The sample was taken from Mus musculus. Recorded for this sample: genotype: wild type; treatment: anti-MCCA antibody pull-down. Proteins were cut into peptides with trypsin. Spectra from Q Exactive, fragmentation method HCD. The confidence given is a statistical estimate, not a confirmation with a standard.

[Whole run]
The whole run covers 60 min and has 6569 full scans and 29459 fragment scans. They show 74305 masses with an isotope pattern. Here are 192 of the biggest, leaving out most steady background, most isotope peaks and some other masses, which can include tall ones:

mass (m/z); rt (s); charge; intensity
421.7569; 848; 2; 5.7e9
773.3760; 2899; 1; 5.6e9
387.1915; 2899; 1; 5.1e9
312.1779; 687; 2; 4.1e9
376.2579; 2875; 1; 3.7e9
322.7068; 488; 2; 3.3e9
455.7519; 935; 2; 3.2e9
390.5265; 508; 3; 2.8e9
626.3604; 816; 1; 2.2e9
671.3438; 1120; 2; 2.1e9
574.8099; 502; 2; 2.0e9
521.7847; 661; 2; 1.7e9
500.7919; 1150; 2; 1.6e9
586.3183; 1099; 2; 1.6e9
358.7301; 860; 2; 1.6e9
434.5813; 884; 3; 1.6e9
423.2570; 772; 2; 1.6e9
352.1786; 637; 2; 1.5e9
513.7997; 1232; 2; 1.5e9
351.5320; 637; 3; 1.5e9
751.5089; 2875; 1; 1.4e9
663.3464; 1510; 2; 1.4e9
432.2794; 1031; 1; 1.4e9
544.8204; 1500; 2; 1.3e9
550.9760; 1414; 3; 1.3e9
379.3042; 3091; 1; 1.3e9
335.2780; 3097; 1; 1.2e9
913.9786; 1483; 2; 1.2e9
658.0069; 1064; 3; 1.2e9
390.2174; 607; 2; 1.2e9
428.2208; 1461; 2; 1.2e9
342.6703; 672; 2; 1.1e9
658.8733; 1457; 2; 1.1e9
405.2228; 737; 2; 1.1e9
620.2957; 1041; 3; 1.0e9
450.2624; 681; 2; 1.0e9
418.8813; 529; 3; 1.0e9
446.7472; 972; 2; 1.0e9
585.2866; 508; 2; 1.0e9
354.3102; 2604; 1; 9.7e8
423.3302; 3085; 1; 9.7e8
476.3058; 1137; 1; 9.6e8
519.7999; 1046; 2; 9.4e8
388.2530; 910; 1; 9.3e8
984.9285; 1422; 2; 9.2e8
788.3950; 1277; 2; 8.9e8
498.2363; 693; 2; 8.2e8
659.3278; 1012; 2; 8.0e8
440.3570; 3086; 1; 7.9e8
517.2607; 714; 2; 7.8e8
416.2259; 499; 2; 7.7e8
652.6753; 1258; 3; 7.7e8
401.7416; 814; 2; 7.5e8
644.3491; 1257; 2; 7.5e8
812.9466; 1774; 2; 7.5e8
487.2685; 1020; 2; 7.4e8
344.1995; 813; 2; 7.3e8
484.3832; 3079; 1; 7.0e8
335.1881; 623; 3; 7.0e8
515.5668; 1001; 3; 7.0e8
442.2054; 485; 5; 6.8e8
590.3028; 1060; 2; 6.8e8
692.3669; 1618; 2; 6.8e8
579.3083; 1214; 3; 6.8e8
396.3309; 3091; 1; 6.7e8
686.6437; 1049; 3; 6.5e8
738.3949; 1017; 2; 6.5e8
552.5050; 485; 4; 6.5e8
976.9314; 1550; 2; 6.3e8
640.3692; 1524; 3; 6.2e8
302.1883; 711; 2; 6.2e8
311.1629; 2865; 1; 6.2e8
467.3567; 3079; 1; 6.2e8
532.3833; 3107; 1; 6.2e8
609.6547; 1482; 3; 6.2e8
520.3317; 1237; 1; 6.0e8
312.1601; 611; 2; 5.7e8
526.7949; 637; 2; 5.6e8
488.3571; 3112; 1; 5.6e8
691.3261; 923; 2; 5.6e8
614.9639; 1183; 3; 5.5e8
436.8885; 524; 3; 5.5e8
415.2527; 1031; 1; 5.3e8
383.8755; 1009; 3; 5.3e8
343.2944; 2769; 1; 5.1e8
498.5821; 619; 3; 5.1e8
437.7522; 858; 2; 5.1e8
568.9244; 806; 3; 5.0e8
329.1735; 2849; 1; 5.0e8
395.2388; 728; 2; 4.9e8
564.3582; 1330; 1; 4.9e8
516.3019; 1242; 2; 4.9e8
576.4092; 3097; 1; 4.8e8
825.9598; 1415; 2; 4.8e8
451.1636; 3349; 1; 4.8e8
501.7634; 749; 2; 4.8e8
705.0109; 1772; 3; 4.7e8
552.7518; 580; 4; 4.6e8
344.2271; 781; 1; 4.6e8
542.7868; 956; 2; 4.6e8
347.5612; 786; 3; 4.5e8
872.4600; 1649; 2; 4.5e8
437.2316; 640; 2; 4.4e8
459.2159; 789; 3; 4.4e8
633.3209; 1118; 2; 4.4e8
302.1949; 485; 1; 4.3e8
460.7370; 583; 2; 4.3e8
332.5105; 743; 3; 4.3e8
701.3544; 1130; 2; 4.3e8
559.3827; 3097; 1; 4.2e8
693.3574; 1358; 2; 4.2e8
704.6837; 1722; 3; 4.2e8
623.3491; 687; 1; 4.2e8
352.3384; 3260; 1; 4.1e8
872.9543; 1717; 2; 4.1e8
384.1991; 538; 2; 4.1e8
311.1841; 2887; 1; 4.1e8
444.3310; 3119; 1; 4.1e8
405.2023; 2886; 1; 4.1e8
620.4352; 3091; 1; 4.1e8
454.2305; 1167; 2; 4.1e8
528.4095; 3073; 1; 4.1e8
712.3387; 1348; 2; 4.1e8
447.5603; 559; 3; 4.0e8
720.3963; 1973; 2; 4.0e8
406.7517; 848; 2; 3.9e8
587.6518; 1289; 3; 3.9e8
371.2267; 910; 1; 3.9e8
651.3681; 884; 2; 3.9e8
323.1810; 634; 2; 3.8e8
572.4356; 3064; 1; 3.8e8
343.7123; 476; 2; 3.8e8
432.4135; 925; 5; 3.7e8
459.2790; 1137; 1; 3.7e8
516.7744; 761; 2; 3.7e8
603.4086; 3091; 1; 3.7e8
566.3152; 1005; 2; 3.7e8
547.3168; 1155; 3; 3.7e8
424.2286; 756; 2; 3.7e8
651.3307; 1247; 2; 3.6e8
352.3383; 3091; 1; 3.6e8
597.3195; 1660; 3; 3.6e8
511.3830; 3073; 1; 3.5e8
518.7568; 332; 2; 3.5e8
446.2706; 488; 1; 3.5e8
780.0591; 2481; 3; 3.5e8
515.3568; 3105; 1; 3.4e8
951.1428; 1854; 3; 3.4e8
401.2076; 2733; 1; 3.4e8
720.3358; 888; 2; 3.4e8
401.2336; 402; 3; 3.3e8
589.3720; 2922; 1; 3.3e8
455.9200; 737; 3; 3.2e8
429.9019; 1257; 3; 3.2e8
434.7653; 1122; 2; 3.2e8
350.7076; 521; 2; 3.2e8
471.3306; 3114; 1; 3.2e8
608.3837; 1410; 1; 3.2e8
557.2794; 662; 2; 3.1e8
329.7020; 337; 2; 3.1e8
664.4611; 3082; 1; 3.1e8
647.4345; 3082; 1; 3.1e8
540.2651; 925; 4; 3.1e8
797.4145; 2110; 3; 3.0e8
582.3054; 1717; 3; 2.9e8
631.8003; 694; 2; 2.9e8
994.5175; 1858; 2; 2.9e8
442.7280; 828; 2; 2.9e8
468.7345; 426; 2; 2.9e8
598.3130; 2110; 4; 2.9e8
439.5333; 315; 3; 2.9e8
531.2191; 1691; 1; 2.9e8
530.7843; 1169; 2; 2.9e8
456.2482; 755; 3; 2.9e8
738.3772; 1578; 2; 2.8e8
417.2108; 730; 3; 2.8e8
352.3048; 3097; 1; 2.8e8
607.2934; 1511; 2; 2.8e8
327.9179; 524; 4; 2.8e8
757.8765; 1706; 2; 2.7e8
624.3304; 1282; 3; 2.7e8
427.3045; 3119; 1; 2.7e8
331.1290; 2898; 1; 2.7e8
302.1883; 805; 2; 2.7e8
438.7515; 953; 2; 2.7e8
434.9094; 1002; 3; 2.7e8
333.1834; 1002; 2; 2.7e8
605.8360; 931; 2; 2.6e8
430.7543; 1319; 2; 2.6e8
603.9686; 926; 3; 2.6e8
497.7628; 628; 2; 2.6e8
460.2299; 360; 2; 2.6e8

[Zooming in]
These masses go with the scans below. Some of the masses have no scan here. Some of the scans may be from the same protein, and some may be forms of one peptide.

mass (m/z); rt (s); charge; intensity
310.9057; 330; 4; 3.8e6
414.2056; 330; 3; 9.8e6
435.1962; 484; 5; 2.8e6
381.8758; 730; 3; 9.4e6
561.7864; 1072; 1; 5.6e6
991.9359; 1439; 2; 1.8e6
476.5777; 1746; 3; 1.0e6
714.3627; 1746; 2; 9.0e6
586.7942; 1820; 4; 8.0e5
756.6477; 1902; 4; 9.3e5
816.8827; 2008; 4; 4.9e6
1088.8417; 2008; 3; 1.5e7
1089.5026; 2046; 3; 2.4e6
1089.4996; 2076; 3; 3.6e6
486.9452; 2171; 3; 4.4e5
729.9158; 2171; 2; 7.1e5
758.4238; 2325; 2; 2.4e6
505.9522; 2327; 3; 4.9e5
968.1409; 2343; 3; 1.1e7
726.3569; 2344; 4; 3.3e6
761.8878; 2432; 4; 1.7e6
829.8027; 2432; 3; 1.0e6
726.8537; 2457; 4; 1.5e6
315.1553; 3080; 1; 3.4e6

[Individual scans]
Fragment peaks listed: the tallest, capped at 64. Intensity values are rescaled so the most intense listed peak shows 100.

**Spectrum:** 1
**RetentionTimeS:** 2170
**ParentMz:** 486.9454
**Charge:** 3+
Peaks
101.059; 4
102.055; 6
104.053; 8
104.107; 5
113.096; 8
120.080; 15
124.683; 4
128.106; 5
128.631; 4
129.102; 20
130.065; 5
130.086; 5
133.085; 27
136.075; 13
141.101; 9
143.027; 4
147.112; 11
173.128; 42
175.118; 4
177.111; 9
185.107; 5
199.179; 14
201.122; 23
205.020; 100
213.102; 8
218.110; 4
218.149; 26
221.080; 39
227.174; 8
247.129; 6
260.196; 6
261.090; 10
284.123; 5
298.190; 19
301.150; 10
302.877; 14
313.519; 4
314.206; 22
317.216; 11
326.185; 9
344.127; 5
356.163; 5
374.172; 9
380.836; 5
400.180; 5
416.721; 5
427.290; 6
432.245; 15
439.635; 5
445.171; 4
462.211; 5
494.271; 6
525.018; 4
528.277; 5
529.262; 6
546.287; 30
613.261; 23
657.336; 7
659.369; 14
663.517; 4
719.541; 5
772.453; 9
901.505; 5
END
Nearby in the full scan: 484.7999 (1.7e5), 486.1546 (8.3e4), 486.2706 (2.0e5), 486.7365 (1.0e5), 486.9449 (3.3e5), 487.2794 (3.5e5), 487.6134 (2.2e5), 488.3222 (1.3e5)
Best hit: TVLIMELINN[Deamidated]VAK
Posterior probability: 95%
Runners-up: none found
Source protein: ATP synthase F(1) complex catalytic subunit beta, mitochondrial (Atp5f1b, P56480)
Assigned peaks:
- imm(E), 102.06
- imm(M), 104.05
- y1-H2O, 129.10
- y1-NH3, 130.09
- y1, 147.11
- a2, 173.13
- b2, 201.12
- y2, 218.15
- b3, 314.21
- y3, 317.22
- int IME-H2O, 356.16
- int IME, 374.17
- int NN[Deamidated]VA, 400.18
- b4, 427.29
- y4, 432.25
- y5-NH3, 529.26
- y5, 546.29
- y6, 659.37
- y7, 772.45

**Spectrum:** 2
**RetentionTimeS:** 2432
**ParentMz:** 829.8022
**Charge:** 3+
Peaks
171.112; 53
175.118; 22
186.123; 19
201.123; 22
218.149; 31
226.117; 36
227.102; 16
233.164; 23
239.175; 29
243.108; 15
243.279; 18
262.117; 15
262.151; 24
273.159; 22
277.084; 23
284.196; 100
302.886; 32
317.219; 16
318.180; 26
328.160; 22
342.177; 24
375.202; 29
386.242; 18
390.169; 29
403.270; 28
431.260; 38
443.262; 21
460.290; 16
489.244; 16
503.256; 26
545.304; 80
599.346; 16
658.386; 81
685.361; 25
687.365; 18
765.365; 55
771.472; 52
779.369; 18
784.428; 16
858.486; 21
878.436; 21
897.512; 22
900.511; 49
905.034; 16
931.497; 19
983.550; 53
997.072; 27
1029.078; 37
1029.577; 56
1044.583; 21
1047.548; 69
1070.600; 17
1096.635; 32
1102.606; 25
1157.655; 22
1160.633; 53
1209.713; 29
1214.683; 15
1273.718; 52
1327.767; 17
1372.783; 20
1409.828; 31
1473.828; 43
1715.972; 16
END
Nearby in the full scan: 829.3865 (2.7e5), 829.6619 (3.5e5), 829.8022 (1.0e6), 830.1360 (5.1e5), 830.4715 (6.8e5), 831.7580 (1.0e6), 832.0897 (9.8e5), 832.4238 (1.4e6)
Best hit: IGLFGGAGVGK[Carbamidomethyl]TVLIM[Oxidation]ELINNVAK
Posterior probability: 75%
Runners-up: none found
Source protein: ATP synthase F(1) complex catalytic subunit beta, mitochondrial (Atp5f1b, P56480), if the peptide is right
Assigned peaks:
- b2, 171.11
- y2-NH3, 201.12
- y2, 218.15
- int GGAG, 243.11
- int FGG, 262.12
- y5²⁺, 273.16
- int M[Oxidation]E, 277.08
- b3, 284.20
- y3, 317.22
- int GLF, 318.18
- int NNV, 328.16
- int INN, 342.18
- int GLFG, 375.20
- y7²⁺, 386.24
- int IM[Oxidation]E, 390.17
- a4, 403.27
- b4, 431.26
- int VGK[Carbamidomethyl]T, 443.26
- b6, 545.30
- y6, 658.39
- y7, 771.47
- y15²⁺, 858.49
- y8, 900.51
- y9-CH4SO, 983.55
- b20²⁺, 1029.08
- b20²⁺ M+1, 1029.58
- y9, 1047.55
- y21-CH4SO²⁺, 1070.60
- y10-CH4SO, 1096.64
- y21²⁺, 1102.61
- y10, 1160.63
- y11-CH4SO, 1209.71
- b13, 1214.68
- y11, 1273.72
- b14, 1327.77
- y12, 1372.78
- y13-CH4SO, 1409.83
- y13, 1473.83
- y15, 1715.97

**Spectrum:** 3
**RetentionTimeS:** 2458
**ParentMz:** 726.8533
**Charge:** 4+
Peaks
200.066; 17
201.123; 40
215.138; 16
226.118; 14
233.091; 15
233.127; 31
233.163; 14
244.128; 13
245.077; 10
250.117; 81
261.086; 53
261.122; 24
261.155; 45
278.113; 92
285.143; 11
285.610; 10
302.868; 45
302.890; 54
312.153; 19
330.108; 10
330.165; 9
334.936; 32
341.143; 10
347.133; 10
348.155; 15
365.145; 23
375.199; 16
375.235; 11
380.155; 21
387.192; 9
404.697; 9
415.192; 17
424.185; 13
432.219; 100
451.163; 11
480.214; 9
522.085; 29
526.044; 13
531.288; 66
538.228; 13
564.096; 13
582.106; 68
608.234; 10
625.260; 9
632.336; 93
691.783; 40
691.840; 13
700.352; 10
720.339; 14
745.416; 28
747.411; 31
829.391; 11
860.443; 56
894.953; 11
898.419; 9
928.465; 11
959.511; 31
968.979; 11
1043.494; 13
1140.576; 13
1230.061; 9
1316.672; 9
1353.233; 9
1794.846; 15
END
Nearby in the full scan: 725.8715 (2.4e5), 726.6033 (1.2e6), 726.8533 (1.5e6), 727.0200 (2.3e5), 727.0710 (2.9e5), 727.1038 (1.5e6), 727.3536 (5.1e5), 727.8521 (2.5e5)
Best hit: NYSPYYNTIDDLKDQ[Deamidated]IVDLTVGNNK at M+1
Posterior probability: 45%
Runners-up: NYSPYYN[Deamidated]TIDDLKDQIVDLTVGNNK at M+1 - 40%
Source protein: Keratin, type I cytoskeletal 9 (KRT9, P35527, Homo sapiens) (or a close relative), a common contaminant
Assigned peaks, taking the likeliest candidate:
- int TV, 201.12
- int TI, 215.14
- int PY-CO, 233.13
- y2-NH3, 244.13
- int DQ[Deamidated], 245.08
- a2, 250.12
- b2-NH3, 261.09
- int PY, 261.12
- y2, 261.16
- b2, 278.11
- int TID-H2O, 312.15
- int TID, 330.17
- b3-H2O, 347.13
- int YSP, 348.16
- b3, 365.15
- y3, 375.20
- y4-NH3, 415.19
- int PYY, 424.19
- y4, 432.22
- y5, 531.29
- int PYYN, 538.23
- b5-NH3, 608.23
- b5, 625.26
- y6, 632.34
- y7, 745.42
- y8, 860.44
- y9, 959.51
- y12, 1316.67

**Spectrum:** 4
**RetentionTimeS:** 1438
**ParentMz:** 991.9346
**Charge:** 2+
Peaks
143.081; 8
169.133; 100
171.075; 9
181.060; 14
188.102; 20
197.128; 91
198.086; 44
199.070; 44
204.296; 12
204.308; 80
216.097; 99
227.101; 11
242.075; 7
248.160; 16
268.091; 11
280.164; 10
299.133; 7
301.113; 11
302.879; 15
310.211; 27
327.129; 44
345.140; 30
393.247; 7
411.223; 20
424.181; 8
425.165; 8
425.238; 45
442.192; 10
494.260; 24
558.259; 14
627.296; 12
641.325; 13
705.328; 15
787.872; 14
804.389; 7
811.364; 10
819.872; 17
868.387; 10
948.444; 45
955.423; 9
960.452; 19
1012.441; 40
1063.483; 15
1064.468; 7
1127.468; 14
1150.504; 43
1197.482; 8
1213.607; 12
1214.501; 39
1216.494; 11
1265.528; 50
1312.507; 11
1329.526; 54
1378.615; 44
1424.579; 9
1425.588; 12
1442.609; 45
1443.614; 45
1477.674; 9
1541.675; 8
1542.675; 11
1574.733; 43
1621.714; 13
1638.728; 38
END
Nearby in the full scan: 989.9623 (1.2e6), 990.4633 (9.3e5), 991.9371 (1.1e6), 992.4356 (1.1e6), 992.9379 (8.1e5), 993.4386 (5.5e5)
Best hit: NTEPVLDSDSSYFMYSK
Posterior probability: 75%
Runners-up: none found
Assigned peaks:
- a2, 188.10
- b2-H2O, 198.09
- b2-NH3, 199.07
- b2, 216.10
- int PVL, 310.21
- b3-H2O, 327.13
- b3, 345.14
- b4-H2O, 424.18
- b4-NH3, 425.17
- int PVLD, 425.24
- b4, 442.19
- int PVLDSD, 627.30
- y14²⁺, 819.87
- y8, 1012.44
- y9, 1127.47
- y10-NH3, 1197.48
- y10, 1214.50
- y11-NH3, 1312.51
- y11, 1329.53
- y12-NH3, 1425.59
- y12, 1442.61
- y12 M+1, 1443.61
- y13, 1541.68
- y13 M+1, 1542.68
- y14-NH3, 1621.71
- y14, 1638.73

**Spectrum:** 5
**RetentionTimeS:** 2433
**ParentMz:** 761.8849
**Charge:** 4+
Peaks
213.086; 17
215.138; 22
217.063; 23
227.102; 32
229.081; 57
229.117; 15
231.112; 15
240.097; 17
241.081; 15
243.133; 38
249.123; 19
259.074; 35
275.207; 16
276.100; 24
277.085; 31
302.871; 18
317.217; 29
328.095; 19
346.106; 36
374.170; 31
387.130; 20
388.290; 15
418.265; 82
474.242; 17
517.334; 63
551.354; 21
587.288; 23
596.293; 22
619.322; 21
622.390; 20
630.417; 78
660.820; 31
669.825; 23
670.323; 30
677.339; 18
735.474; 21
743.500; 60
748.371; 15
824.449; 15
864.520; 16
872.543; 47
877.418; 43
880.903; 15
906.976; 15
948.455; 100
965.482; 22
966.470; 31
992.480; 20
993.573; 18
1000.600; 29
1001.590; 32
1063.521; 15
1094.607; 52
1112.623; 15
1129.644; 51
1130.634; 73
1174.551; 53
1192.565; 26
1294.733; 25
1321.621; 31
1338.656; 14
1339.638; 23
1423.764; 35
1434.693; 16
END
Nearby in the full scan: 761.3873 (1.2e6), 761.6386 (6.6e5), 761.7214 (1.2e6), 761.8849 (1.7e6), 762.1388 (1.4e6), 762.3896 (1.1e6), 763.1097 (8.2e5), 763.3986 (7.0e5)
Best hit: Q[Deamidated]FAPIHAEAPEFIEM[Oxidation]SVEQEILVTGIK at M+1
Posterior probability: 45%
Runners-up: Q[Deamidated]FAPIHAEAPEFIEM[Oxidation]SVEQ[Deamidated]EILVTGIK - 40%
The 1 Da shift has two readings: isotope or deamidation.
Source protein: ATP synthase F(1) complex catalytic subunit beta, mitochondrial (Atp5f1b, P56480)
Assigned peaks, taking the likeliest candidate:
- int IE-CO, 215.14
- int PE, 227.10
- int VE, 229.12
- int IE, 243.13
- a2, 249.12
- int EM[Oxidation]-H2O, 259.07
- int EM[Oxidation], 277.09
- y3, 317.22
- int PEF, 374.17
- y4, 418.27
- y5, 517.33
- int PIHAEA, 619.32
- y6, 630.42
- b12²⁺, 670.32
- b6-H2O, 677.34
- y7, 743.50
- b7-H2O, 748.37
- y8, 872.54
- b8-H2O, 877.42
- b9-H2O, 948.46
- b9, 966.47
- y9, 1000.60
- b10, 1063.52
- y10-NH3, 1112.62
- y10, 1129.64
- b11-H2O, 1174.55
- b11, 1192.57
- b12-H2O, 1321.62
- b12, 1339.64
- b13-H2O, 1434.69

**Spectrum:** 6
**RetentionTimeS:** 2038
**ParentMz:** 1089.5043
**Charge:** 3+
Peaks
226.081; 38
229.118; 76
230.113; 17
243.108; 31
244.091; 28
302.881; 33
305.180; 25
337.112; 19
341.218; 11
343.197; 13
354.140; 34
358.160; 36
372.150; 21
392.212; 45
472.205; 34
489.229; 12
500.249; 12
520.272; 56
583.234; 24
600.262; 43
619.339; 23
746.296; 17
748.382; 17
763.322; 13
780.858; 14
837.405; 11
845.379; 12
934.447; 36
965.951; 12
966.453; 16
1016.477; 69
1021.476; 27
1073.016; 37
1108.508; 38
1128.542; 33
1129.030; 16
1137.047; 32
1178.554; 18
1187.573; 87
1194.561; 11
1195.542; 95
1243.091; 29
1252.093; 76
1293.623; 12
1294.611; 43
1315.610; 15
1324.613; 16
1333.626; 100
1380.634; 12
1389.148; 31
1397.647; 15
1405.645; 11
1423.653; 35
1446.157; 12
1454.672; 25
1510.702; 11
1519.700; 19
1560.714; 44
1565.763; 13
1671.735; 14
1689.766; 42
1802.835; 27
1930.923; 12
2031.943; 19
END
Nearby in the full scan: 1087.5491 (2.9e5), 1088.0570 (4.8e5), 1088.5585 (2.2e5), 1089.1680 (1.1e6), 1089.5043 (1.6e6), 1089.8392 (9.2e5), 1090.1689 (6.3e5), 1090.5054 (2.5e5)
Best hit: DIENQYETQITQIEHEVSSSGQ[Deamidated]EVQSSAK at M+1
Posterior probability: 90%
Runners-up: none found
Source protein: Keratin, type I cytoskeletal 9 (KRT9, P35527, Homo sapiens) (or a close relative), a common contaminant
Assigned peaks:
- int EN-H2O, 226.08
- b2, 229.12
- int TQ, 230.11
- int NQ, 243.11
- int EN, 244.09
- y3, 305.18
- int TQI, 343.20
- int ENQ-H2O, 354.14
- b3, 358.16
- int ENQ, 372.15
- y4, 392.21
- b4, 472.21
- y5, 520.27
- b5-NH3, 583.23
- b5, 600.26
- y6, 619.34
- b6-NH3, 746.30
- y7, 748.38
- b6, 763.32
- y15²⁺, 780.86
- y16²⁺, 845.38
- y9, 934.45
- y18²⁺, 965.95
- y18²⁺ M+1, 966.45
- y19²⁺, 1016.48
- y10, 1021.48
- y20²⁺, 1073.02
- y11, 1108.51
- y21-NH3²⁺, 1128.54
- y21²⁺, 1137.05
- y22-H2O²⁺, 1178.55
- y22²⁺, 1187.57
- y12, 1195.54
- y23-H2O²⁺, 1243.09
- y23²⁺, 1252.09
- y13, 1294.61
- y24-H2O²⁺, 1324.61
- y24²⁺, 1333.63
- y25-NH3²⁺, 1389.15
- y25²⁺, 1397.65
- y14-H2O, 1405.65
- y14, 1423.65
- y26-NH3²⁺, 1446.16
- y26²⁺, 1454.67
- y15, 1560.71
- y16-H2O, 1671.74
- y16, 1689.77
- y17, 1802.84
- y19, 2031.94

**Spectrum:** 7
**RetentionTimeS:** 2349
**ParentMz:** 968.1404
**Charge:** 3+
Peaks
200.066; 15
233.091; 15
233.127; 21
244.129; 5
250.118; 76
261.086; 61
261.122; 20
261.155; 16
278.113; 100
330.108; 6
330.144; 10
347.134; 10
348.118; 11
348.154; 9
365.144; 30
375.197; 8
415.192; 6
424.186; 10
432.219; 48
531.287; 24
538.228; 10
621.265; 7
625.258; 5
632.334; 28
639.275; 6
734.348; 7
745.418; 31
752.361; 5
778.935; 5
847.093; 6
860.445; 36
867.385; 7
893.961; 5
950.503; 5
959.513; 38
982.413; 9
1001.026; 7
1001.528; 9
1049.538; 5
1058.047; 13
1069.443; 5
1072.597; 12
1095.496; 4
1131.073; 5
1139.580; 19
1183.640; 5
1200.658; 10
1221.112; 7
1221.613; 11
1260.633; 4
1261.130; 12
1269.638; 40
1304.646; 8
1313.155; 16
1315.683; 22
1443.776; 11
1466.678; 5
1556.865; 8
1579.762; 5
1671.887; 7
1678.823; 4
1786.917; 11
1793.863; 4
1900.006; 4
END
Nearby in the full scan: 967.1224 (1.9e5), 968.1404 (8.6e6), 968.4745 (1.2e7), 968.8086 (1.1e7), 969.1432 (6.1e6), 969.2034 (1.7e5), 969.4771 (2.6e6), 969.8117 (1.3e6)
Best hit: NYSPYYNTIDDLKDQIVDLTVGNNK
Posterior probability: 99%
Runners-up: none found
Source protein: Keratin, type I cytoskeletal 9 (KRT9, P35527, Homo sapiens) (or a close relative), a common contaminant
Assigned peaks:
- int PY-CO, 233.13
- y2-NH3, 244.13
- a2, 250.12
- b2-NH3, 261.09
- int PY, 261.12
- y2, 261.16
- b2, 278.11
- int YSP-H2O, 330.14
- b3-H2O, 347.13
- b3-NH3, 348.12
- int YSP, 348.15
- b3, 365.14
- y3, 375.20
- y4-NH3, 415.19
- int PYY, 424.19
- y4, 432.22
- y5, 531.29
- int PYYN, 538.23
- b5, 625.26
- y6, 632.33
- int PYYNT, 639.28
- y7, 745.42
- int PYYNTI, 752.36
- y14²⁺, 778.94
- y8, 860.45
- y16²⁺, 893.96
- y17²⁺, 950.50
- y9, 959.51
- y18²⁺, 1001.03
- y18²⁺ M+1, 1001.53
- y19-NH3²⁺, 1049.54
- y19²⁺, 1058.05
- y10, 1072.60
- y20-NH3²⁺, 1131.07
- y20²⁺, 1139.58
- y11, 1200.66
- y21²⁺, 1221.11
- y21²⁺ M+1, 1221.61
- y22-H2O²⁺, 1260.63
- y22-NH3²⁺, 1261.13
- y22²⁺, 1269.64
- y23-NH3²⁺, 1304.65
- y23²⁺, 1313.16
- y12, 1315.68
- y13, 1443.78
- y14, 1556.87
- y15, 1671.89
- y16, 1786.92
- y17, 1900.01

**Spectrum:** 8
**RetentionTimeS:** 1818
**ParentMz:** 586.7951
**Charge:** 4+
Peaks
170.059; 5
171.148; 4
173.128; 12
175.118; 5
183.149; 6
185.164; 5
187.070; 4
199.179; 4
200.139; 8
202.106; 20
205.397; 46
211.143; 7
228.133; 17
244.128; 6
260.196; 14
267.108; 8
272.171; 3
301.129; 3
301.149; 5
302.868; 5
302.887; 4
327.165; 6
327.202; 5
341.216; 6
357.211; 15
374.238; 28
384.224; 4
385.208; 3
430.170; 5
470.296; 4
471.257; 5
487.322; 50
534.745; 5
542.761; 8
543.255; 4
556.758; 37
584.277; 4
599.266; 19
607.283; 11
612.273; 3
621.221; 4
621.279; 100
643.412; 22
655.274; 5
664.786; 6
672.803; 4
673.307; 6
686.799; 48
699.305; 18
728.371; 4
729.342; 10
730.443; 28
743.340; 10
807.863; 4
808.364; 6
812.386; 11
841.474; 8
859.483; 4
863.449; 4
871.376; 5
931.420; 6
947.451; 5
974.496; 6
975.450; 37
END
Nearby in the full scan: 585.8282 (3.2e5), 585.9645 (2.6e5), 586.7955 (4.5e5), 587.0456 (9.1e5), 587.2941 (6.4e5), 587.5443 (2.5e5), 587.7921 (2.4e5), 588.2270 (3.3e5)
Best hit: [Delta:H(2)C(2)]-TREGNDLYHEMIESGVINLK
Posterior probability: 80%
Runners-up: none found
Source protein: ATP synthase F(1) complex catalytic subunit beta, mitochondrial (Atp5f1b, P56480), if the peptide is right
Assigned peaks:
- int EG, 187.07
- int IN-CO, 200.14
- int IN, 228.13
- int SGV, 244.13
- y2, 260.20
- int HE, 267.11
- int YH, 301.13
- int VIN, 327.20
- int INL, 341.22
- y3-NH3, 357.21
- y3, 374.24
- int GVIN, 384.22
- int YHE, 430.17
- y4-NH3, 470.30
- y4, 487.32
- int LYHE, 543.26
- b9²⁺, 556.76
- b5, 584.28
- b10-H2O²⁺, 612.27
- b10²⁺, 621.28
- y6, 643.41
- b11²⁺, 686.80
- b6, 699.31
- y7, 730.44
- b12²⁺, 743.34
- b13²⁺, 807.86
- b13²⁺ M+1, 808.36
- b7, 812.39
- y8-H2O, 841.47
- y8, 859.48
- b15-NH3²⁺, 871.38
- a8, 947.45
- b8, 975.45

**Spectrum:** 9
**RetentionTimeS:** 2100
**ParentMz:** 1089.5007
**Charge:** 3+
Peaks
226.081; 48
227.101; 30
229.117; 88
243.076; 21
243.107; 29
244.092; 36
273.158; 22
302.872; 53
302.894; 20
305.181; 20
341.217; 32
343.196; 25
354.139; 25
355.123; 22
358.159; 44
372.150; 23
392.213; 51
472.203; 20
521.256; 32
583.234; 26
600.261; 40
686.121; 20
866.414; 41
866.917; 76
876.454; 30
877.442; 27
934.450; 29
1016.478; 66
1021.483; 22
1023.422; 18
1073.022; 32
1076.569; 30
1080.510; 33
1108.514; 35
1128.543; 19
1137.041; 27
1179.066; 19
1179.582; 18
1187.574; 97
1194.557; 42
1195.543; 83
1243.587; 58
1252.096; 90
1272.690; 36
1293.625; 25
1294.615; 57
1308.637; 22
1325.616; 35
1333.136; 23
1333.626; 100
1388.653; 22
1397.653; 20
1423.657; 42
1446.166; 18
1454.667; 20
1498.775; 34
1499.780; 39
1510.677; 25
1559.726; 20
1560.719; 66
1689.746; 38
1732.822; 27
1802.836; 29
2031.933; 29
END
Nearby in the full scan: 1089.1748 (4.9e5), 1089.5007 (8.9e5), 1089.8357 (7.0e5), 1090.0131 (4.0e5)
Best hit: DIENQYETQITQIEHEVSSSGQEVQ[Deamidated]SSAK at M+1
Posterior probability: 90%
Runners-up: none found
Source protein: Keratin, type I cytoskeletal 9 (KRT9, P35527, Homo sapiens) (or a close relative), a common contaminant
Assigned peaks:
- int EN-H2O, 226.08
- b2, 229.12
- int NQ, 243.11
- int EN, 244.09
- y3, 305.18
- int TQI, 343.20
- int ENQ-H2O, 354.14
- b3, 358.16
- int ENQ, 372.15
- y4, 392.21
- b4, 472.20
- y5, 521.26
- b5-NH3, 583.23
- b5, 600.26
- y8, 877.44
- y9, 934.45
- y19²⁺, 1016.48
- y10, 1021.48
- y20²⁺, 1073.02
- y11, 1108.51
- y21-NH3²⁺, 1128.54
- y21²⁺, 1137.04
- y22-NH3²⁺, 1179.07
- y22²⁺, 1187.57
- y12, 1195.54
- y23-NH3²⁺, 1243.59
- y23²⁺, 1252.10
- y13, 1294.62
- y24²⁺, 1333.63
- y25-H2O²⁺, 1388.65
- y25²⁺, 1397.65
- y14, 1423.66
- y26-NH3²⁺, 1446.17
- y26²⁺, 1454.67
- y27-NH3²⁺, 1510.68
- b13-NH3, 1559.73
- y15, 1560.72
- y16, 1689.75
- y17, 1802.84
- y19, 2031.93

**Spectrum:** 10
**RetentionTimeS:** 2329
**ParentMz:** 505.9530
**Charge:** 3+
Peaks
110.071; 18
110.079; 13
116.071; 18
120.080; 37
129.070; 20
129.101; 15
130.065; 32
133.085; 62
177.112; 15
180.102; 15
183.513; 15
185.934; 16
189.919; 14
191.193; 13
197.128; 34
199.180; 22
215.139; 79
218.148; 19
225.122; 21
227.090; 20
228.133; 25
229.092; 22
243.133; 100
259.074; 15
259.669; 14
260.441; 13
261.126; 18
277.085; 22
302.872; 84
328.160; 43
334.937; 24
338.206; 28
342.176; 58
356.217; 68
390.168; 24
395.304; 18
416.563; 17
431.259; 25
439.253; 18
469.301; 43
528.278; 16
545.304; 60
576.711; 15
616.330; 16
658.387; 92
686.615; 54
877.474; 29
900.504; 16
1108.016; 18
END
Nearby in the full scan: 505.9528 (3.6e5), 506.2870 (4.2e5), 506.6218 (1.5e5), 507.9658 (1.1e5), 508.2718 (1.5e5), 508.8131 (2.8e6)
Best hit: [Acetyl]-TVLIM[Oxidation]ELINNVAK
Posterior probability: 90%
Runners-up: none found
Source protein: ATP synthase F(1) complex catalytic subunit beta, mitochondrial (Atp5f1b, P56480)
Assigned peaks:
- a1, 116.07
- y1-H2O, 129.10
- a2, 215.14
- y2, 218.15
- b2-H2O, 225.12
- int IN, 228.13
- int NN, 229.09
- b2, 243.13
- int M[Oxidation]E-H2O, 259.07
- int IM[Oxidation], 261.13
- int M[Oxidation]E, 277.09
- int NNV, 328.16
- b3-H2O, 338.21
- int INN, 342.18
- b3, 356.22
- int IM[Oxidation]E, 390.17
- y4, 431.26
- b4, 469.30
- y5-NH3, 528.28
- y5, 545.30
- b5, 616.33
- y6, 658.39
- y8, 900.50

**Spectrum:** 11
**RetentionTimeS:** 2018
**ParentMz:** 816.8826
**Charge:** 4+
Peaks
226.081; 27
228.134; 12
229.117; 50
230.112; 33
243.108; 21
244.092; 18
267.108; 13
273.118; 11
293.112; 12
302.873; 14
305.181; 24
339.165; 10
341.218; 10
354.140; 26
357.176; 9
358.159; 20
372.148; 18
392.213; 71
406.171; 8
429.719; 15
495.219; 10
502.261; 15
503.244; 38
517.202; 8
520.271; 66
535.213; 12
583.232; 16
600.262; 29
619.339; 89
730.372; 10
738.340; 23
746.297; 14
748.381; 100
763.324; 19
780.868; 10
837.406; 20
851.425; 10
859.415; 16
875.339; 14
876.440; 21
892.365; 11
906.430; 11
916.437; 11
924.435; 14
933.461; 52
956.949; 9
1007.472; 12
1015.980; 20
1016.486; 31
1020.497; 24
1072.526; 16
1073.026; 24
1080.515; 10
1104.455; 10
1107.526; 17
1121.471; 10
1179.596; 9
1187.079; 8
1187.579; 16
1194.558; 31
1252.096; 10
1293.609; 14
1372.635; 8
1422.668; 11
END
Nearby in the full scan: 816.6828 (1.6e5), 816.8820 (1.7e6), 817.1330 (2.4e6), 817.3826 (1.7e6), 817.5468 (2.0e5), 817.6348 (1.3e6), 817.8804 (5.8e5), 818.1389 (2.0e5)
Best hit: DIENQYETQITQIEHEVSSSGQEVQSSAK
Posterior probability: 99%
Runners-up: none found
Source protein: Keratin, type I cytoskeletal 9 (KRT9, P35527, Homo sapiens) (or a close relative), a common contaminant
Assigned peaks:
- int EN-H2O, 226.08
- int VQ, 228.13
- b2, 229.12
- int TQ, 230.11
- int NQ, 243.11
- int EN, 244.09
- int EH, 267.11
- int SGQ, 273.12
- int YE, 293.11
- y3, 305.18
- int IEN-H2O, 339.17
- int ENQ-H2O, 354.14
- int IEN, 357.18
- b3, 358.16
- int ENQ, 372.15
- y4, 392.21
- int NQY, 406.17
- y8-H2O²⁺, 429.72
- int EHEV, 495.22
- y5-H2O, 502.26
- y5-NH3, 503.24
- y5, 520.27
- int ENQY, 535.21
- b5-NH3, 583.23
- b5, 600.26
- y6, 619.34
- y7-H2O, 730.37
- b6-NH3, 746.30
- y7, 748.38
- b6, 763.32
- y8-NH3, 859.42
- b7-NH3, 875.34
- y8, 876.44
- b7, 892.37
- y9-NH3, 916.44
- y9, 933.46
- y18-NH3²⁺, 956.95
- y19-NH3²⁺, 1007.47
- y19²⁺, 1015.98
- y19²⁺ M+1, 1016.49
- y10, 1020.50
- y20²⁺, 1072.53
- y20²⁺ M+1, 1073.03
- b9-NH3, 1104.46
- y11, 1107.53
- b9, 1121.47
- y22²⁺, 1187.08
- y22²⁺ M+1, 1187.58
- y12, 1194.56
- y14, 1422.67

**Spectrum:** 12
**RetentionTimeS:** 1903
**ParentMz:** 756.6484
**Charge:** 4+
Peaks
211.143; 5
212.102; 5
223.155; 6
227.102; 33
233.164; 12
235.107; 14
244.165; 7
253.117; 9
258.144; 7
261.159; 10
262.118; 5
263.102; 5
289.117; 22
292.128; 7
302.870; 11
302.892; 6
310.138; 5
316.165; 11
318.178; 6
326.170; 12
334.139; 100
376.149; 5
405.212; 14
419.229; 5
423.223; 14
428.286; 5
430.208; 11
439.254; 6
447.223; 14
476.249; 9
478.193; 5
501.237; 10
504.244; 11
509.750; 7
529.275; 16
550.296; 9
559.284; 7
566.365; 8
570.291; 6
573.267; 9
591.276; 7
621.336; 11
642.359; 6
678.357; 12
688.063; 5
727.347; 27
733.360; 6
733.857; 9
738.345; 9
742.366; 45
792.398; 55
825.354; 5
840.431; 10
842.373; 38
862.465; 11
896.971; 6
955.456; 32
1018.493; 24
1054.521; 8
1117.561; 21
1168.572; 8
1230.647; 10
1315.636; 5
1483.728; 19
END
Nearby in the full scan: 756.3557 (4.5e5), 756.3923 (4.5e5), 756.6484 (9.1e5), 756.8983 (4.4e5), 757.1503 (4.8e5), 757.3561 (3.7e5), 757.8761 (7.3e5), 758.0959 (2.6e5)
Best hit: HIADLAGNPEVILPVPAFNVIN[Deamidated]GGSHAGNK at M+1
Posterior probability: 90%
Runners-up: none found
Source protein: Alpha-enolase (Eno1, P17182)
Assigned peaks:
- int LP, 211.14
- int NP, 212.10
- a2, 223.16
- int PE, 227.10
- y2, 261.16
- int FN, 262.12
- int PAF, 316.17
- y3, 318.18
- int PEV, 326.17
- int PAFN, 430.21
- int PEVI, 439.25
- b10-NH3²⁺, 501.24
- b10²⁺, 509.75
- int PAFNV, 529.28
- b5, 550.30
- b11²⁺, 559.28
- b6, 621.34
- int PAFNVI, 642.36
- b7, 678.36
- y8, 727.35
- y15-H2O²⁺, 733.36
- y15-NH3²⁺, 733.86
- y15²⁺, 742.37
- b8, 792.40
- y9-NH3, 825.35
- y17²⁺, 840.43
- y9, 842.37
- y18²⁺, 896.97
- y10, 955.46
- b10, 1018.49
- y11, 1054.52
- b11, 1117.56
- y12, 1168.57
- b12, 1230.65
- y13, 1315.64
- y15, 1483.73

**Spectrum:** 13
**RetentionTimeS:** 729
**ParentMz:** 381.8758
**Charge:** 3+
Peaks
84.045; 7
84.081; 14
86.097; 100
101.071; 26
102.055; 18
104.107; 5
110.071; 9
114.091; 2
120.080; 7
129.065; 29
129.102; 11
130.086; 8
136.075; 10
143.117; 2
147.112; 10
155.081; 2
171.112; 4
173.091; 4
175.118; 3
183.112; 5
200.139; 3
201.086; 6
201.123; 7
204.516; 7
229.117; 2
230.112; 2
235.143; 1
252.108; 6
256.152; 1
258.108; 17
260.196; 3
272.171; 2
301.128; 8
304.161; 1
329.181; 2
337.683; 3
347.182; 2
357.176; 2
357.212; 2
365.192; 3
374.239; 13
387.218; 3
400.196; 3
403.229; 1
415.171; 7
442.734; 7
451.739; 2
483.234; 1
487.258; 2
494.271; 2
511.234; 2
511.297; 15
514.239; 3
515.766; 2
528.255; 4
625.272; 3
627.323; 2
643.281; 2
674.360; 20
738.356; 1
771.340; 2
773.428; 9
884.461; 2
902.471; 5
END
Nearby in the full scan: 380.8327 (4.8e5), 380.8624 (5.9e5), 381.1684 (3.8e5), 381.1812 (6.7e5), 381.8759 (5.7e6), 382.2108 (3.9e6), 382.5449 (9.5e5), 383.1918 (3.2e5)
Best hit: IGAEVYHNLK
Posterior probability: 99%
Runners-up: none found
Source protein: Alpha-enolase (Eno1, P17182)
Assigned peaks:
- imm(E-H2O), 84.05
- imm(K-NH3), 84.08
- imm(L/I), 86.10
- int GA-CO, 101.07
- imm(E), 102.06
- imm(H), 110.07
- int GA, 129.07
- y1-H2O, 129.10
- y1-NH3, 130.09
- imm(Y), 136.08
- a2, 143.12
- y1, 147.11
- b2, 171.11
- int AE-CO, 173.09
- int AE, 201.09
- int EV-CO, 201.12
- int EV, 229.12
- int HN, 252.11
- y4²⁺, 256.15
- int GAE, 258.11
- y2, 260.20
- int YH, 301.13
- y5²⁺, 337.68
- int GAEV, 357.18
- y3-NH3, 357.21
- int HNL, 365.19
- y3, 374.24
- y6²⁺, 387.22
- int VYH, 400.20
- int YHN, 415.17
- y7-H2O²⁺, 442.73
- y7²⁺, 451.74
- y8²⁺, 487.26
- y4-NH3, 494.27
- y4, 511.30
- int VYHN, 514.24
- y9²⁺, 515.77
- int YHNL, 528.26
- y5, 674.36
- y6, 773.43
- y7-H2O, 884.46
- y7, 902.47

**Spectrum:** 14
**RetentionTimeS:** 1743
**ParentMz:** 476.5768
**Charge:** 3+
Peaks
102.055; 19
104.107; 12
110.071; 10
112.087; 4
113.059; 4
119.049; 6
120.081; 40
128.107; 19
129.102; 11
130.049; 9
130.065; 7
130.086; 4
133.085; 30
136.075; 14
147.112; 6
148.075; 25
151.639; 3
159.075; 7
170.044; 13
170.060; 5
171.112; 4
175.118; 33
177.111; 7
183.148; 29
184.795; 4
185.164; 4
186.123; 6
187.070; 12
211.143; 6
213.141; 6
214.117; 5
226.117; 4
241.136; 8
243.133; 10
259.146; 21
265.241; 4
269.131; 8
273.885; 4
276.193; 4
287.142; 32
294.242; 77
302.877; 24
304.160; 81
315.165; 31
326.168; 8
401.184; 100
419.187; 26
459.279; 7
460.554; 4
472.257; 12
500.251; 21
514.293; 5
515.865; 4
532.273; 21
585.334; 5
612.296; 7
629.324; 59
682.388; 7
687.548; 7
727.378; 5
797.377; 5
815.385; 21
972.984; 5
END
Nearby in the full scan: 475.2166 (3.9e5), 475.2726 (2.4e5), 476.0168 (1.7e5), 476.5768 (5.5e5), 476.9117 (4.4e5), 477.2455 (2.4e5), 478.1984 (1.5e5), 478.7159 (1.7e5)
Best hit: [Delta:H(2)C(2)]-IM[Oxidation]NVIGEPIDER
Posterior probability: 90%
Runners-up: none found
Source protein: ATP synthase F(1) complex catalytic subunit beta, mitochondrial (Atp5f1b, P56480)
Assigned peaks:
- imm(E), 102.06
- imm(R-NH3), 112.09
- int GE-CO, 159.08
- int IG, 171.11
- y1, 175.12
- int PI-CO, 183.15
- int NV-CO, 186.12
- int GE, 187.07
- int PI, 211.14
- int NV, 214.12
- a2, 259.15
- b2-H2O, 269.13
- b2, 287.14
- y2, 304.16
- y5²⁺, 315.17
- int PID, 326.17
- b3, 401.18
- y3, 419.19
- a4, 472.26
- b4, 500.25
- y4, 532.27
- y5-NH3, 612.30
- y5, 629.32
- y7-H2O, 797.38
- y7, 815.39

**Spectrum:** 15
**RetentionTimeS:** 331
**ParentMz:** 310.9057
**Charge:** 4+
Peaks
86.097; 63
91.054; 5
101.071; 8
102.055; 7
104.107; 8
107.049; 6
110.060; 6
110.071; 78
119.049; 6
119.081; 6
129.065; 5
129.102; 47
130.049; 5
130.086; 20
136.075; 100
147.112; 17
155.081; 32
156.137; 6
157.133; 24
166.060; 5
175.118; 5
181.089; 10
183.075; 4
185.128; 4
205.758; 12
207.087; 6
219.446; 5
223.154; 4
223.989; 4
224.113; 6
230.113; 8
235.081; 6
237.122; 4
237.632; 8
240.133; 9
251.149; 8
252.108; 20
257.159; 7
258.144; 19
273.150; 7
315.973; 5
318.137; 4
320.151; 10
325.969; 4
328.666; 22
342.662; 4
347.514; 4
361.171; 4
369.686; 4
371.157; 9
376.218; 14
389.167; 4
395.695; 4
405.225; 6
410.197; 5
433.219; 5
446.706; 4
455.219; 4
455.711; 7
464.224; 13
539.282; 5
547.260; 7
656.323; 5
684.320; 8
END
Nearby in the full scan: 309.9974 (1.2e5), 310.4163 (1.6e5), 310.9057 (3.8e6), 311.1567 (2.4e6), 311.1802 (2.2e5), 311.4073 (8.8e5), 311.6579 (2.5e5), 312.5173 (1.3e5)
Best hit: EALHNHYTQK
Posterior probability: 99%
Runners-up: none found
Assigned peaks:
- imm(L/I), 86.10
- imm(Q), 101.07
- a1, 102.06
- imm(H), 110.07
- y1-H2O, 129.10
- y1-NH3, 130.09
- imm(Y), 136.08
- y1, 147.11
- int AL-CO, 157.13
- b2-H2O, 183.08
- int AL, 185.13
- int LH-CO, 223.15
- int HN-CO, 224.11
- int TQ, 230.11
- int LH, 251.15
- int HN, 252.11
- y2-H2O, 257.16
- y2-NH3, 258.14
- b6-H2O²⁺, 342.66
- y8³⁺, 347.51
- y3, 376.22
- int HNH, 389.17
- y6²⁺, 395.70
- b4-H2O, 433.22
- y7-H2O²⁺, 455.22
- y7-NH3²⁺, 455.71
- y7²⁺, 464.22
- y4, 539.28
- b5-H2O, 547.26
- b6-H2O, 684.32

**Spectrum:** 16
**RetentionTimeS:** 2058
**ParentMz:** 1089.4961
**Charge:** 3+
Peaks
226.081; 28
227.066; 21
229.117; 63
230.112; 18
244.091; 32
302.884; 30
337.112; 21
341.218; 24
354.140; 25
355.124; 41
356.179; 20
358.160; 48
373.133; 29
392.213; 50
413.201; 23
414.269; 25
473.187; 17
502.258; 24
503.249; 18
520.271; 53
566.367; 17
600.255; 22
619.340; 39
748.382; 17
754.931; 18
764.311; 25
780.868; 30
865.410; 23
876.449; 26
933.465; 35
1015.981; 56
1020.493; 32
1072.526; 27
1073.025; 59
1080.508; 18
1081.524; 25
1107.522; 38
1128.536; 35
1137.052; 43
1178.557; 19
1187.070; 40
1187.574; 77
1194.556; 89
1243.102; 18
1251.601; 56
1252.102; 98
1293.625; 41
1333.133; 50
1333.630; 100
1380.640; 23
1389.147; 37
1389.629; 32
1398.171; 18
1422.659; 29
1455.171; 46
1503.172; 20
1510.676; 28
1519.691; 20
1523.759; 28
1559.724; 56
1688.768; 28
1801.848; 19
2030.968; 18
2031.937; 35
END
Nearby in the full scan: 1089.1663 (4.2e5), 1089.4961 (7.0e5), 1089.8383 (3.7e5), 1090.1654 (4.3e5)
Relative to scan 11, the neutral mass is about 1.97 Da heavier. The peaks in common include scan 11's y8, y9, y10, y11, y12, y14, y19²⁺ and y20²⁺.
Best hit: DIEN[Deamidated]QYETQ[Deamidated]ITQIEHEVSSSGQEVQSSAK
Posterior probability: 90%
Runners-up: none found
Source protein: Keratin, type I cytoskeletal 9 (KRT9, P35527, Homo sapiens) (or a close relative), a common contaminant
Assigned peaks:
- b2, 229.12
- int TQ, 230.11
- int N[Deamidated]Q, 244.09
- int EN[Deamidated]Q-H2O, 355.12
- b3, 358.16
- int EN[Deamidated]Q, 373.13
- y4, 392.21
- b4, 473.19
- y5-H2O, 502.26
- y5-NH3, 503.25
- y5, 520.27
- y6, 619.34
- y7, 748.38
- b6, 764.31
- y8, 876.45
- y9, 933.47
- y19²⁺, 1015.98
- y10, 1020.49
- y20²⁺, 1072.53
- y20²⁺ M+1, 1073.03
- y11, 1107.52
- y21-NH3²⁺, 1128.54
- y21²⁺, 1137.05
- y22-H2O²⁺, 1178.56
- y22²⁺, 1187.57
- y12, 1194.56
- y23²⁺, 1252.10
- y13, 1293.63
- y24²⁺, 1333.63
- y25-NH3²⁺, 1389.15
- y14, 1422.66
- y26²⁺, 1455.17
- y27-H2O²⁺, 1510.68
- y27²⁺, 1519.69
- y15, 1559.72
- y16, 1688.77
- y17, 1801.85
- y19, 2030.97

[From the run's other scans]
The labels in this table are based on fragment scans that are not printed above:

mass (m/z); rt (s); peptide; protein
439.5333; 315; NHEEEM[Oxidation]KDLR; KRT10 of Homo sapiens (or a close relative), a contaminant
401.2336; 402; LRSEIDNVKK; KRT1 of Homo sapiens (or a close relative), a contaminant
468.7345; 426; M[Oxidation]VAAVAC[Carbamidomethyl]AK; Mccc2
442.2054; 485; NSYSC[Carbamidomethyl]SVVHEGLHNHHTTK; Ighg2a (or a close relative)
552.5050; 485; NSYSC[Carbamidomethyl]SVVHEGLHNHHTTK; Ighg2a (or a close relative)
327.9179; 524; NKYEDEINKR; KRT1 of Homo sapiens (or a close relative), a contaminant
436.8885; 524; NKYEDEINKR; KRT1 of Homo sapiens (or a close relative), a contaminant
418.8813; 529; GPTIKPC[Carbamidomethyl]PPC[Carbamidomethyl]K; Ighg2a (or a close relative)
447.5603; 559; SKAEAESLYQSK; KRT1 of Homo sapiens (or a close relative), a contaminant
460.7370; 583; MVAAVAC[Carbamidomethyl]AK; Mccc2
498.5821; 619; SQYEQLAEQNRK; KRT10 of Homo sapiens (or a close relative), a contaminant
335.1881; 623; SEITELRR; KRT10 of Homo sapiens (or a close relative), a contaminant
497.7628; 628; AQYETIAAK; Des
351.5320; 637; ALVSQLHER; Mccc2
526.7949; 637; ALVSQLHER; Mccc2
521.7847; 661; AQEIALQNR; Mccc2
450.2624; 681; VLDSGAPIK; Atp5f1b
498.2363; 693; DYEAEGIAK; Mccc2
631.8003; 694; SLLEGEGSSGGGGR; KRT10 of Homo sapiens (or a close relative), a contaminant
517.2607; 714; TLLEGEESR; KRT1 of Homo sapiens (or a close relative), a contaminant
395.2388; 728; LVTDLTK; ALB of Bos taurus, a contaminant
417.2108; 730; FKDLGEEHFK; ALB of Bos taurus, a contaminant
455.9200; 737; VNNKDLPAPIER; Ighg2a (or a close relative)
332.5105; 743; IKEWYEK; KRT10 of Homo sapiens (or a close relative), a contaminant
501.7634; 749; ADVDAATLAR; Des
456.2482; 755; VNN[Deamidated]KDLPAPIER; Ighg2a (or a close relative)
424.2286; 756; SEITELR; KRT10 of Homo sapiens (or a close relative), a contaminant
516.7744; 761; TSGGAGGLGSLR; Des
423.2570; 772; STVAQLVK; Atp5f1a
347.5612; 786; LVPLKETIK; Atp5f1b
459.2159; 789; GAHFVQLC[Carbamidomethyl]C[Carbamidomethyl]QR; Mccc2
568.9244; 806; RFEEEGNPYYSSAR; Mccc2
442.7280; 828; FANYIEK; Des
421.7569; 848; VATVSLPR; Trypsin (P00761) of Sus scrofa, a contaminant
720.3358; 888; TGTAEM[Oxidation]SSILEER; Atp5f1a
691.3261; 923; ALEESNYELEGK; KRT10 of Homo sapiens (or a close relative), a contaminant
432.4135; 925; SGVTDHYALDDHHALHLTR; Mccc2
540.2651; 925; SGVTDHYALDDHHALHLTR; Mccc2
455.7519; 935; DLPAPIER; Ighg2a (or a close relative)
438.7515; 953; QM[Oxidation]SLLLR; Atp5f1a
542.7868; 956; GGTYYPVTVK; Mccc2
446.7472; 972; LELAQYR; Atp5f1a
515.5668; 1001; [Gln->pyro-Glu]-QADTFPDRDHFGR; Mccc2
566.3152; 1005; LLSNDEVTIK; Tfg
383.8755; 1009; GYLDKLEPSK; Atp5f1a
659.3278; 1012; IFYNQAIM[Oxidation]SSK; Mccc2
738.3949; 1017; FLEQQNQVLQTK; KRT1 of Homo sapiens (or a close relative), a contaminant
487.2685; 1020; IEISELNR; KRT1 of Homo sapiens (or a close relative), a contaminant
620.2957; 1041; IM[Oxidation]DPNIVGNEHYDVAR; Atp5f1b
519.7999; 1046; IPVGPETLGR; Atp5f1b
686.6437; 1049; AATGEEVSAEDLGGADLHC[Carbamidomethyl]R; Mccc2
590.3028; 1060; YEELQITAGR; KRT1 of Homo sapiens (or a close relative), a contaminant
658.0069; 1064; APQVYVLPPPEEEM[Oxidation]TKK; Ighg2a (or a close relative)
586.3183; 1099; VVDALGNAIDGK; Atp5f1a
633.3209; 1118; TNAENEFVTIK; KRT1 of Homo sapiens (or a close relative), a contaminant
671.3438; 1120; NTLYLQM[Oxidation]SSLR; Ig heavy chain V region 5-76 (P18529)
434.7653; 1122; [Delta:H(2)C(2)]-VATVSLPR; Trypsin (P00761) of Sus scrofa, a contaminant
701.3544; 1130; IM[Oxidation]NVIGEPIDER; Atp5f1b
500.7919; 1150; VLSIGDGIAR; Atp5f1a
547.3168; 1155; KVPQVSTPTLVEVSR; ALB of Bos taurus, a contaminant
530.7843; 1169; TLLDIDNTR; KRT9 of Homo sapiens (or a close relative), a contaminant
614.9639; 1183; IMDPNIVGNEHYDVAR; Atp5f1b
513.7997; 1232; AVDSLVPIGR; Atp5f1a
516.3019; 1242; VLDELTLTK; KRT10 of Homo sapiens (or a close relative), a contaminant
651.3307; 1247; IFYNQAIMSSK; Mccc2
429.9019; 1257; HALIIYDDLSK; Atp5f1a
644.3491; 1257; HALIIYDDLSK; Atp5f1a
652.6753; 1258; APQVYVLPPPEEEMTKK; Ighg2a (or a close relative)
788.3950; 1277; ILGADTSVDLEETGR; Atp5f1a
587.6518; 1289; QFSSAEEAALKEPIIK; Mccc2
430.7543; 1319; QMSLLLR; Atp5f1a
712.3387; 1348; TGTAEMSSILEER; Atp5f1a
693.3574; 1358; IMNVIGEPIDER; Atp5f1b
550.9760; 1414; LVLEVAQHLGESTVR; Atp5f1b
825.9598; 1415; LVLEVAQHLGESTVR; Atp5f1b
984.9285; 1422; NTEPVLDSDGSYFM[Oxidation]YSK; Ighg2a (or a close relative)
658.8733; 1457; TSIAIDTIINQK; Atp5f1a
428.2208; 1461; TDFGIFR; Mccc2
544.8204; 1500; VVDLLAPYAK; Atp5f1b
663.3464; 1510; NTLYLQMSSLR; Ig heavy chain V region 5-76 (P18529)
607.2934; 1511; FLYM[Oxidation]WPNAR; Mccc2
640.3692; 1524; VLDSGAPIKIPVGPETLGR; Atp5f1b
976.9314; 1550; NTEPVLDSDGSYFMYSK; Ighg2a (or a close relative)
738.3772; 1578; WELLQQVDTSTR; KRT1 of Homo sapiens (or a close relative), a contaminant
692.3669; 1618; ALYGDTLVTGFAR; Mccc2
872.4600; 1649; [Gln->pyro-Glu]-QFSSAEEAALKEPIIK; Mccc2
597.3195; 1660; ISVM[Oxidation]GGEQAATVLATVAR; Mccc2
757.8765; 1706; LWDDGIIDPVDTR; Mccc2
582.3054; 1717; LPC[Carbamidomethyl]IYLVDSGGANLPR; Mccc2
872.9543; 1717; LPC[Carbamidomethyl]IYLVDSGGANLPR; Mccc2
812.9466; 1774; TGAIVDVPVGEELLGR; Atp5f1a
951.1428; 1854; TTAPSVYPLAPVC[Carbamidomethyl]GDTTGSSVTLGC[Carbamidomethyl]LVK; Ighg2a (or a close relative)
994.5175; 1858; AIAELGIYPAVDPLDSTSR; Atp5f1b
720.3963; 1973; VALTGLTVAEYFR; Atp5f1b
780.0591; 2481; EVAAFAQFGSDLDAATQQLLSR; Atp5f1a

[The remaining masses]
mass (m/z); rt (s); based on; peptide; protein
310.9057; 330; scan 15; EALHNHYTQK; -
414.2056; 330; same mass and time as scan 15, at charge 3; EALHNHYTQK; -
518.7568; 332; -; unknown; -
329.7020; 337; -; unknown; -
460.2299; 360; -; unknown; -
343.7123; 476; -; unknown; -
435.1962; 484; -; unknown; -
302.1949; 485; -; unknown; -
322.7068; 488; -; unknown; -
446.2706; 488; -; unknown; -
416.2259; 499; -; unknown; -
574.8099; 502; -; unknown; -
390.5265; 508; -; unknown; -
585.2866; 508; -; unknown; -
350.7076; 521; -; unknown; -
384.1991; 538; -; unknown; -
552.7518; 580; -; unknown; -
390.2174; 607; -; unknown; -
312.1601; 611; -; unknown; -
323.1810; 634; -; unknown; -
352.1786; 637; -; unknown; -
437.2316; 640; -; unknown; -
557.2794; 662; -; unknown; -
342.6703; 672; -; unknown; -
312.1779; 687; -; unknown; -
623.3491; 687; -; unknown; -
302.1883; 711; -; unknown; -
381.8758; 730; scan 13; IGAEVYHNLK; Eno1
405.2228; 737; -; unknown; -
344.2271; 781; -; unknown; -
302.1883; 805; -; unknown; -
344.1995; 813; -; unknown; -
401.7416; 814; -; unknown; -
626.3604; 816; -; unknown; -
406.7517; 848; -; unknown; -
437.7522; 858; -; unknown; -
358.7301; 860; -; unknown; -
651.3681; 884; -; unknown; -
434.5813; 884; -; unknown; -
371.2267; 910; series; probably an ethoxylated polymer, one of a series with steps of C2H4O; -
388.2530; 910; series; probably an ethoxylated polymer, one of a series with steps of C2H4O; -
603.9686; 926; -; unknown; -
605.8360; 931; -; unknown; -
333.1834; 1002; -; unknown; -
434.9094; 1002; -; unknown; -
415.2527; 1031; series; probably an ethoxylated polymer, one of a series with steps of C2H4O; -
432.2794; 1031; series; probably an ethoxylated polymer, one of a series with steps of C2H4O; -
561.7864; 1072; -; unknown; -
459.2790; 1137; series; probably an ethoxylated polymer, one of a series with steps of C2H4O; -
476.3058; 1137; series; probably an ethoxylated polymer, one of a series with steps of C2H4O; -
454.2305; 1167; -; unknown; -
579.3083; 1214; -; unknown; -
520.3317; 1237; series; probably an ethoxylated polymer, one of a series with steps of C2H4O; -
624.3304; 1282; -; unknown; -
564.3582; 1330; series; probably an ethoxylated polymer, one of a series with steps of C2H4O; -
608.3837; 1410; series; probably an ethoxylated polymer, one of a series with steps of C2H4O; -
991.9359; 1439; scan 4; NTEPVLDSDSSYFMYSK (uncertain); -
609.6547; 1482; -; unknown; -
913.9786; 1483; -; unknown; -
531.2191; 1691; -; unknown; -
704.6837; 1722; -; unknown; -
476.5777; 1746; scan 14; [Delta:H(2)C(2)]-IM[Oxidation]NVIGEPIDER; Atp5f1b
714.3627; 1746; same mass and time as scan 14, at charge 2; [Delta:H(2)C(2)]-IM[Oxidation]NVIGEPIDER; Atp5f1b
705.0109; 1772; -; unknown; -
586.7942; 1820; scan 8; [Delta:H(2)C(2)]-TREGNDLYHEMIESGVINLK (uncertain); Atp5f1b, if the peptide is right
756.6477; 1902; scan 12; HIADLAGNPEVILPVPAFNVIN[Deamidated]GGSHAGNK at M+1; Eno1
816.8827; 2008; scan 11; DIENQYETQITQIEHEVSSSGQEVQSSAK; KRT9 of Homo sapiens (or a close relative), a contaminant
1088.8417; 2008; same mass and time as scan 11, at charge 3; DIENQYETQITQIEHEVSSSGQEVQSSAK; KRT9 of Homo sapiens (or a close relative), a contaminant
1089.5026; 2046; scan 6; DIENQYETQITQIEHEVSSSGQ[Deamidated]EVQSSAK at M+1; KRT9 of Homo sapiens (or a close relative), a contaminant
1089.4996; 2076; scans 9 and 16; DIEN[Deamidated]QYETQ[Deamidated]ITQIEHEVSSSGQEVQSSAK; KRT9 of Homo sapiens (or a close relative), a contaminant
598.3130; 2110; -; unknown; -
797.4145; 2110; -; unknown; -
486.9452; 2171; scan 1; TVLIMELINN[Deamidated]VAK; Atp5f1b
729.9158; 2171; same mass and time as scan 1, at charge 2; TVLIMELINN[Deamidated]VAK; Atp5f1b
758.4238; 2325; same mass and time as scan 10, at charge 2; [Acetyl]-TVLIM[Oxidation]ELINNVAK; Atp5f1b
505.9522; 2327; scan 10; [Acetyl]-TVLIM[Oxidation]ELINNVAK; Atp5f1b
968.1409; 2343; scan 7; NYSPYYNTIDDLKDQIVDLTVGNNK; KRT9 of Homo sapiens (or a close relative), a contaminant
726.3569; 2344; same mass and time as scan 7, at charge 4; NYSPYYNTIDDLKDQIVDLTVGNNK; KRT9 of Homo sapiens (or a close relative), a contaminant
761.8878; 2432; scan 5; Q[Deamidated]FAPIHAEAPEFIEM[Oxidation]SVEQEILVTGIK at M+1 (uncertain); Atp5f1b
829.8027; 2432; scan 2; IGLFGGAGVGK[Carbamidomethyl]TVLIM[Oxidation]ELINNVAK (uncertain); Atp5f1b, if the peptide is right
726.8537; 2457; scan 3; NYSPYYNTIDDLKDQ[Deamidated]IVDLTVGNNK at M+1 (uncertain); KRT9 of Homo sapiens (or a close relative), a contaminant
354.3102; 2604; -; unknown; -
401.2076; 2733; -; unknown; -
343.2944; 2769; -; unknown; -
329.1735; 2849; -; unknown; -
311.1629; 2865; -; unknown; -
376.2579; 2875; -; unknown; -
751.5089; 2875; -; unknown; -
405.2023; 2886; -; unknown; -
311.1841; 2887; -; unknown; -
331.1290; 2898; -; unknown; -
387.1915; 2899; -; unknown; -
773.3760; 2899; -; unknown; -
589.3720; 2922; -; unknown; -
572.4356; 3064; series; probably an ethoxylated polymer, one of a series with steps of C2H4O; -
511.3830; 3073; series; probably an ethoxylated polymer, one of a series with steps of C2H4O; -
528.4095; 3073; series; probably an ethoxylated polymer, one of a series with steps of C2H4O; -
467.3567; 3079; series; probably an ethoxylated polymer, one of a series with steps of C2H4O; -
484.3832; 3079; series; probably an ethoxylated polymer, one of a series with steps of C2H4O; -
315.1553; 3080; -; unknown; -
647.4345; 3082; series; probably an ethoxylated polymer, one of a series with steps of C2H4O; -
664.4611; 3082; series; probably an ethoxylated polymer, one of a series with steps of C2H4O; -
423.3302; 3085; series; probably an ethoxylated polymer, one of a series with steps of C2H4O; -
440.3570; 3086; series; probably an ethoxylated polymer, one of a series with steps of C2H4O; -
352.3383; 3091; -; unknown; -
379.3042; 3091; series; probably an ethoxylated polymer, one of a series with steps of C2H4O; -
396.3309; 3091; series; probably an ethoxylated polymer, one of a series with steps of C2H4O; -
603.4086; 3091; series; probably an ethoxylated polymer, one of a series with steps of C2H4O; -
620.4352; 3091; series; probably an ethoxylated polymer, one of a series with steps of C2H4O; -
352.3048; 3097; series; probably an ethoxylated polymer, one of a series with steps of C2H4O; -
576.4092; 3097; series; probably an ethoxylated polymer, one of a series with steps of C2H4O; -
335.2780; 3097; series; probably an ethoxylated polymer, one of a series with steps of C2H4O; -
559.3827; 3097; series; probably an ethoxylated polymer, one of a series with steps of C2H4O; -
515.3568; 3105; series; probably an ethoxylated polymer, one of a series with steps of C2H4O; -
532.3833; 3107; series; probably an ethoxylated polymer, one of a series with steps of C2H4O; -
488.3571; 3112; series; probably an ethoxylated polymer, one of a series with steps of C2H4O; -
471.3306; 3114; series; probably an ethoxylated polymer, one of a series with steps of C2H4O; -
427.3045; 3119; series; probably an ethoxylated polymer, one of a series with steps of C2H4O; -
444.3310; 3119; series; probably an ethoxylated polymer, one of a series with steps of C2H4O; -
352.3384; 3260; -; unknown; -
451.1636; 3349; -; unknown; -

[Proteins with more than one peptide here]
- Scans 1, 5, 10 and 14: 3 peptides of ATP synthase F(1) complex catalytic subunit beta, mitochondrial (Atp5f1b, P56480). These scans cover residues 144-155, 162-188 and 213-225 of its 529 residues. Scans 2 and 8 may belong here too.
- Scans 3, 6, 7, 9, 11 and 16: 2 peptides of Keratin, type I cytoskeletal 9 (KRT9, P35527, Homo sapiens), a common contaminant. These scans cover residues 200-224 and 340-368 of its 623 residues.
- Scans 12 and 13: 2 peptides of Alpha-enolase (Eno1, P17182). These scans cover residues 133-162 and 184-193 of its 434 residues.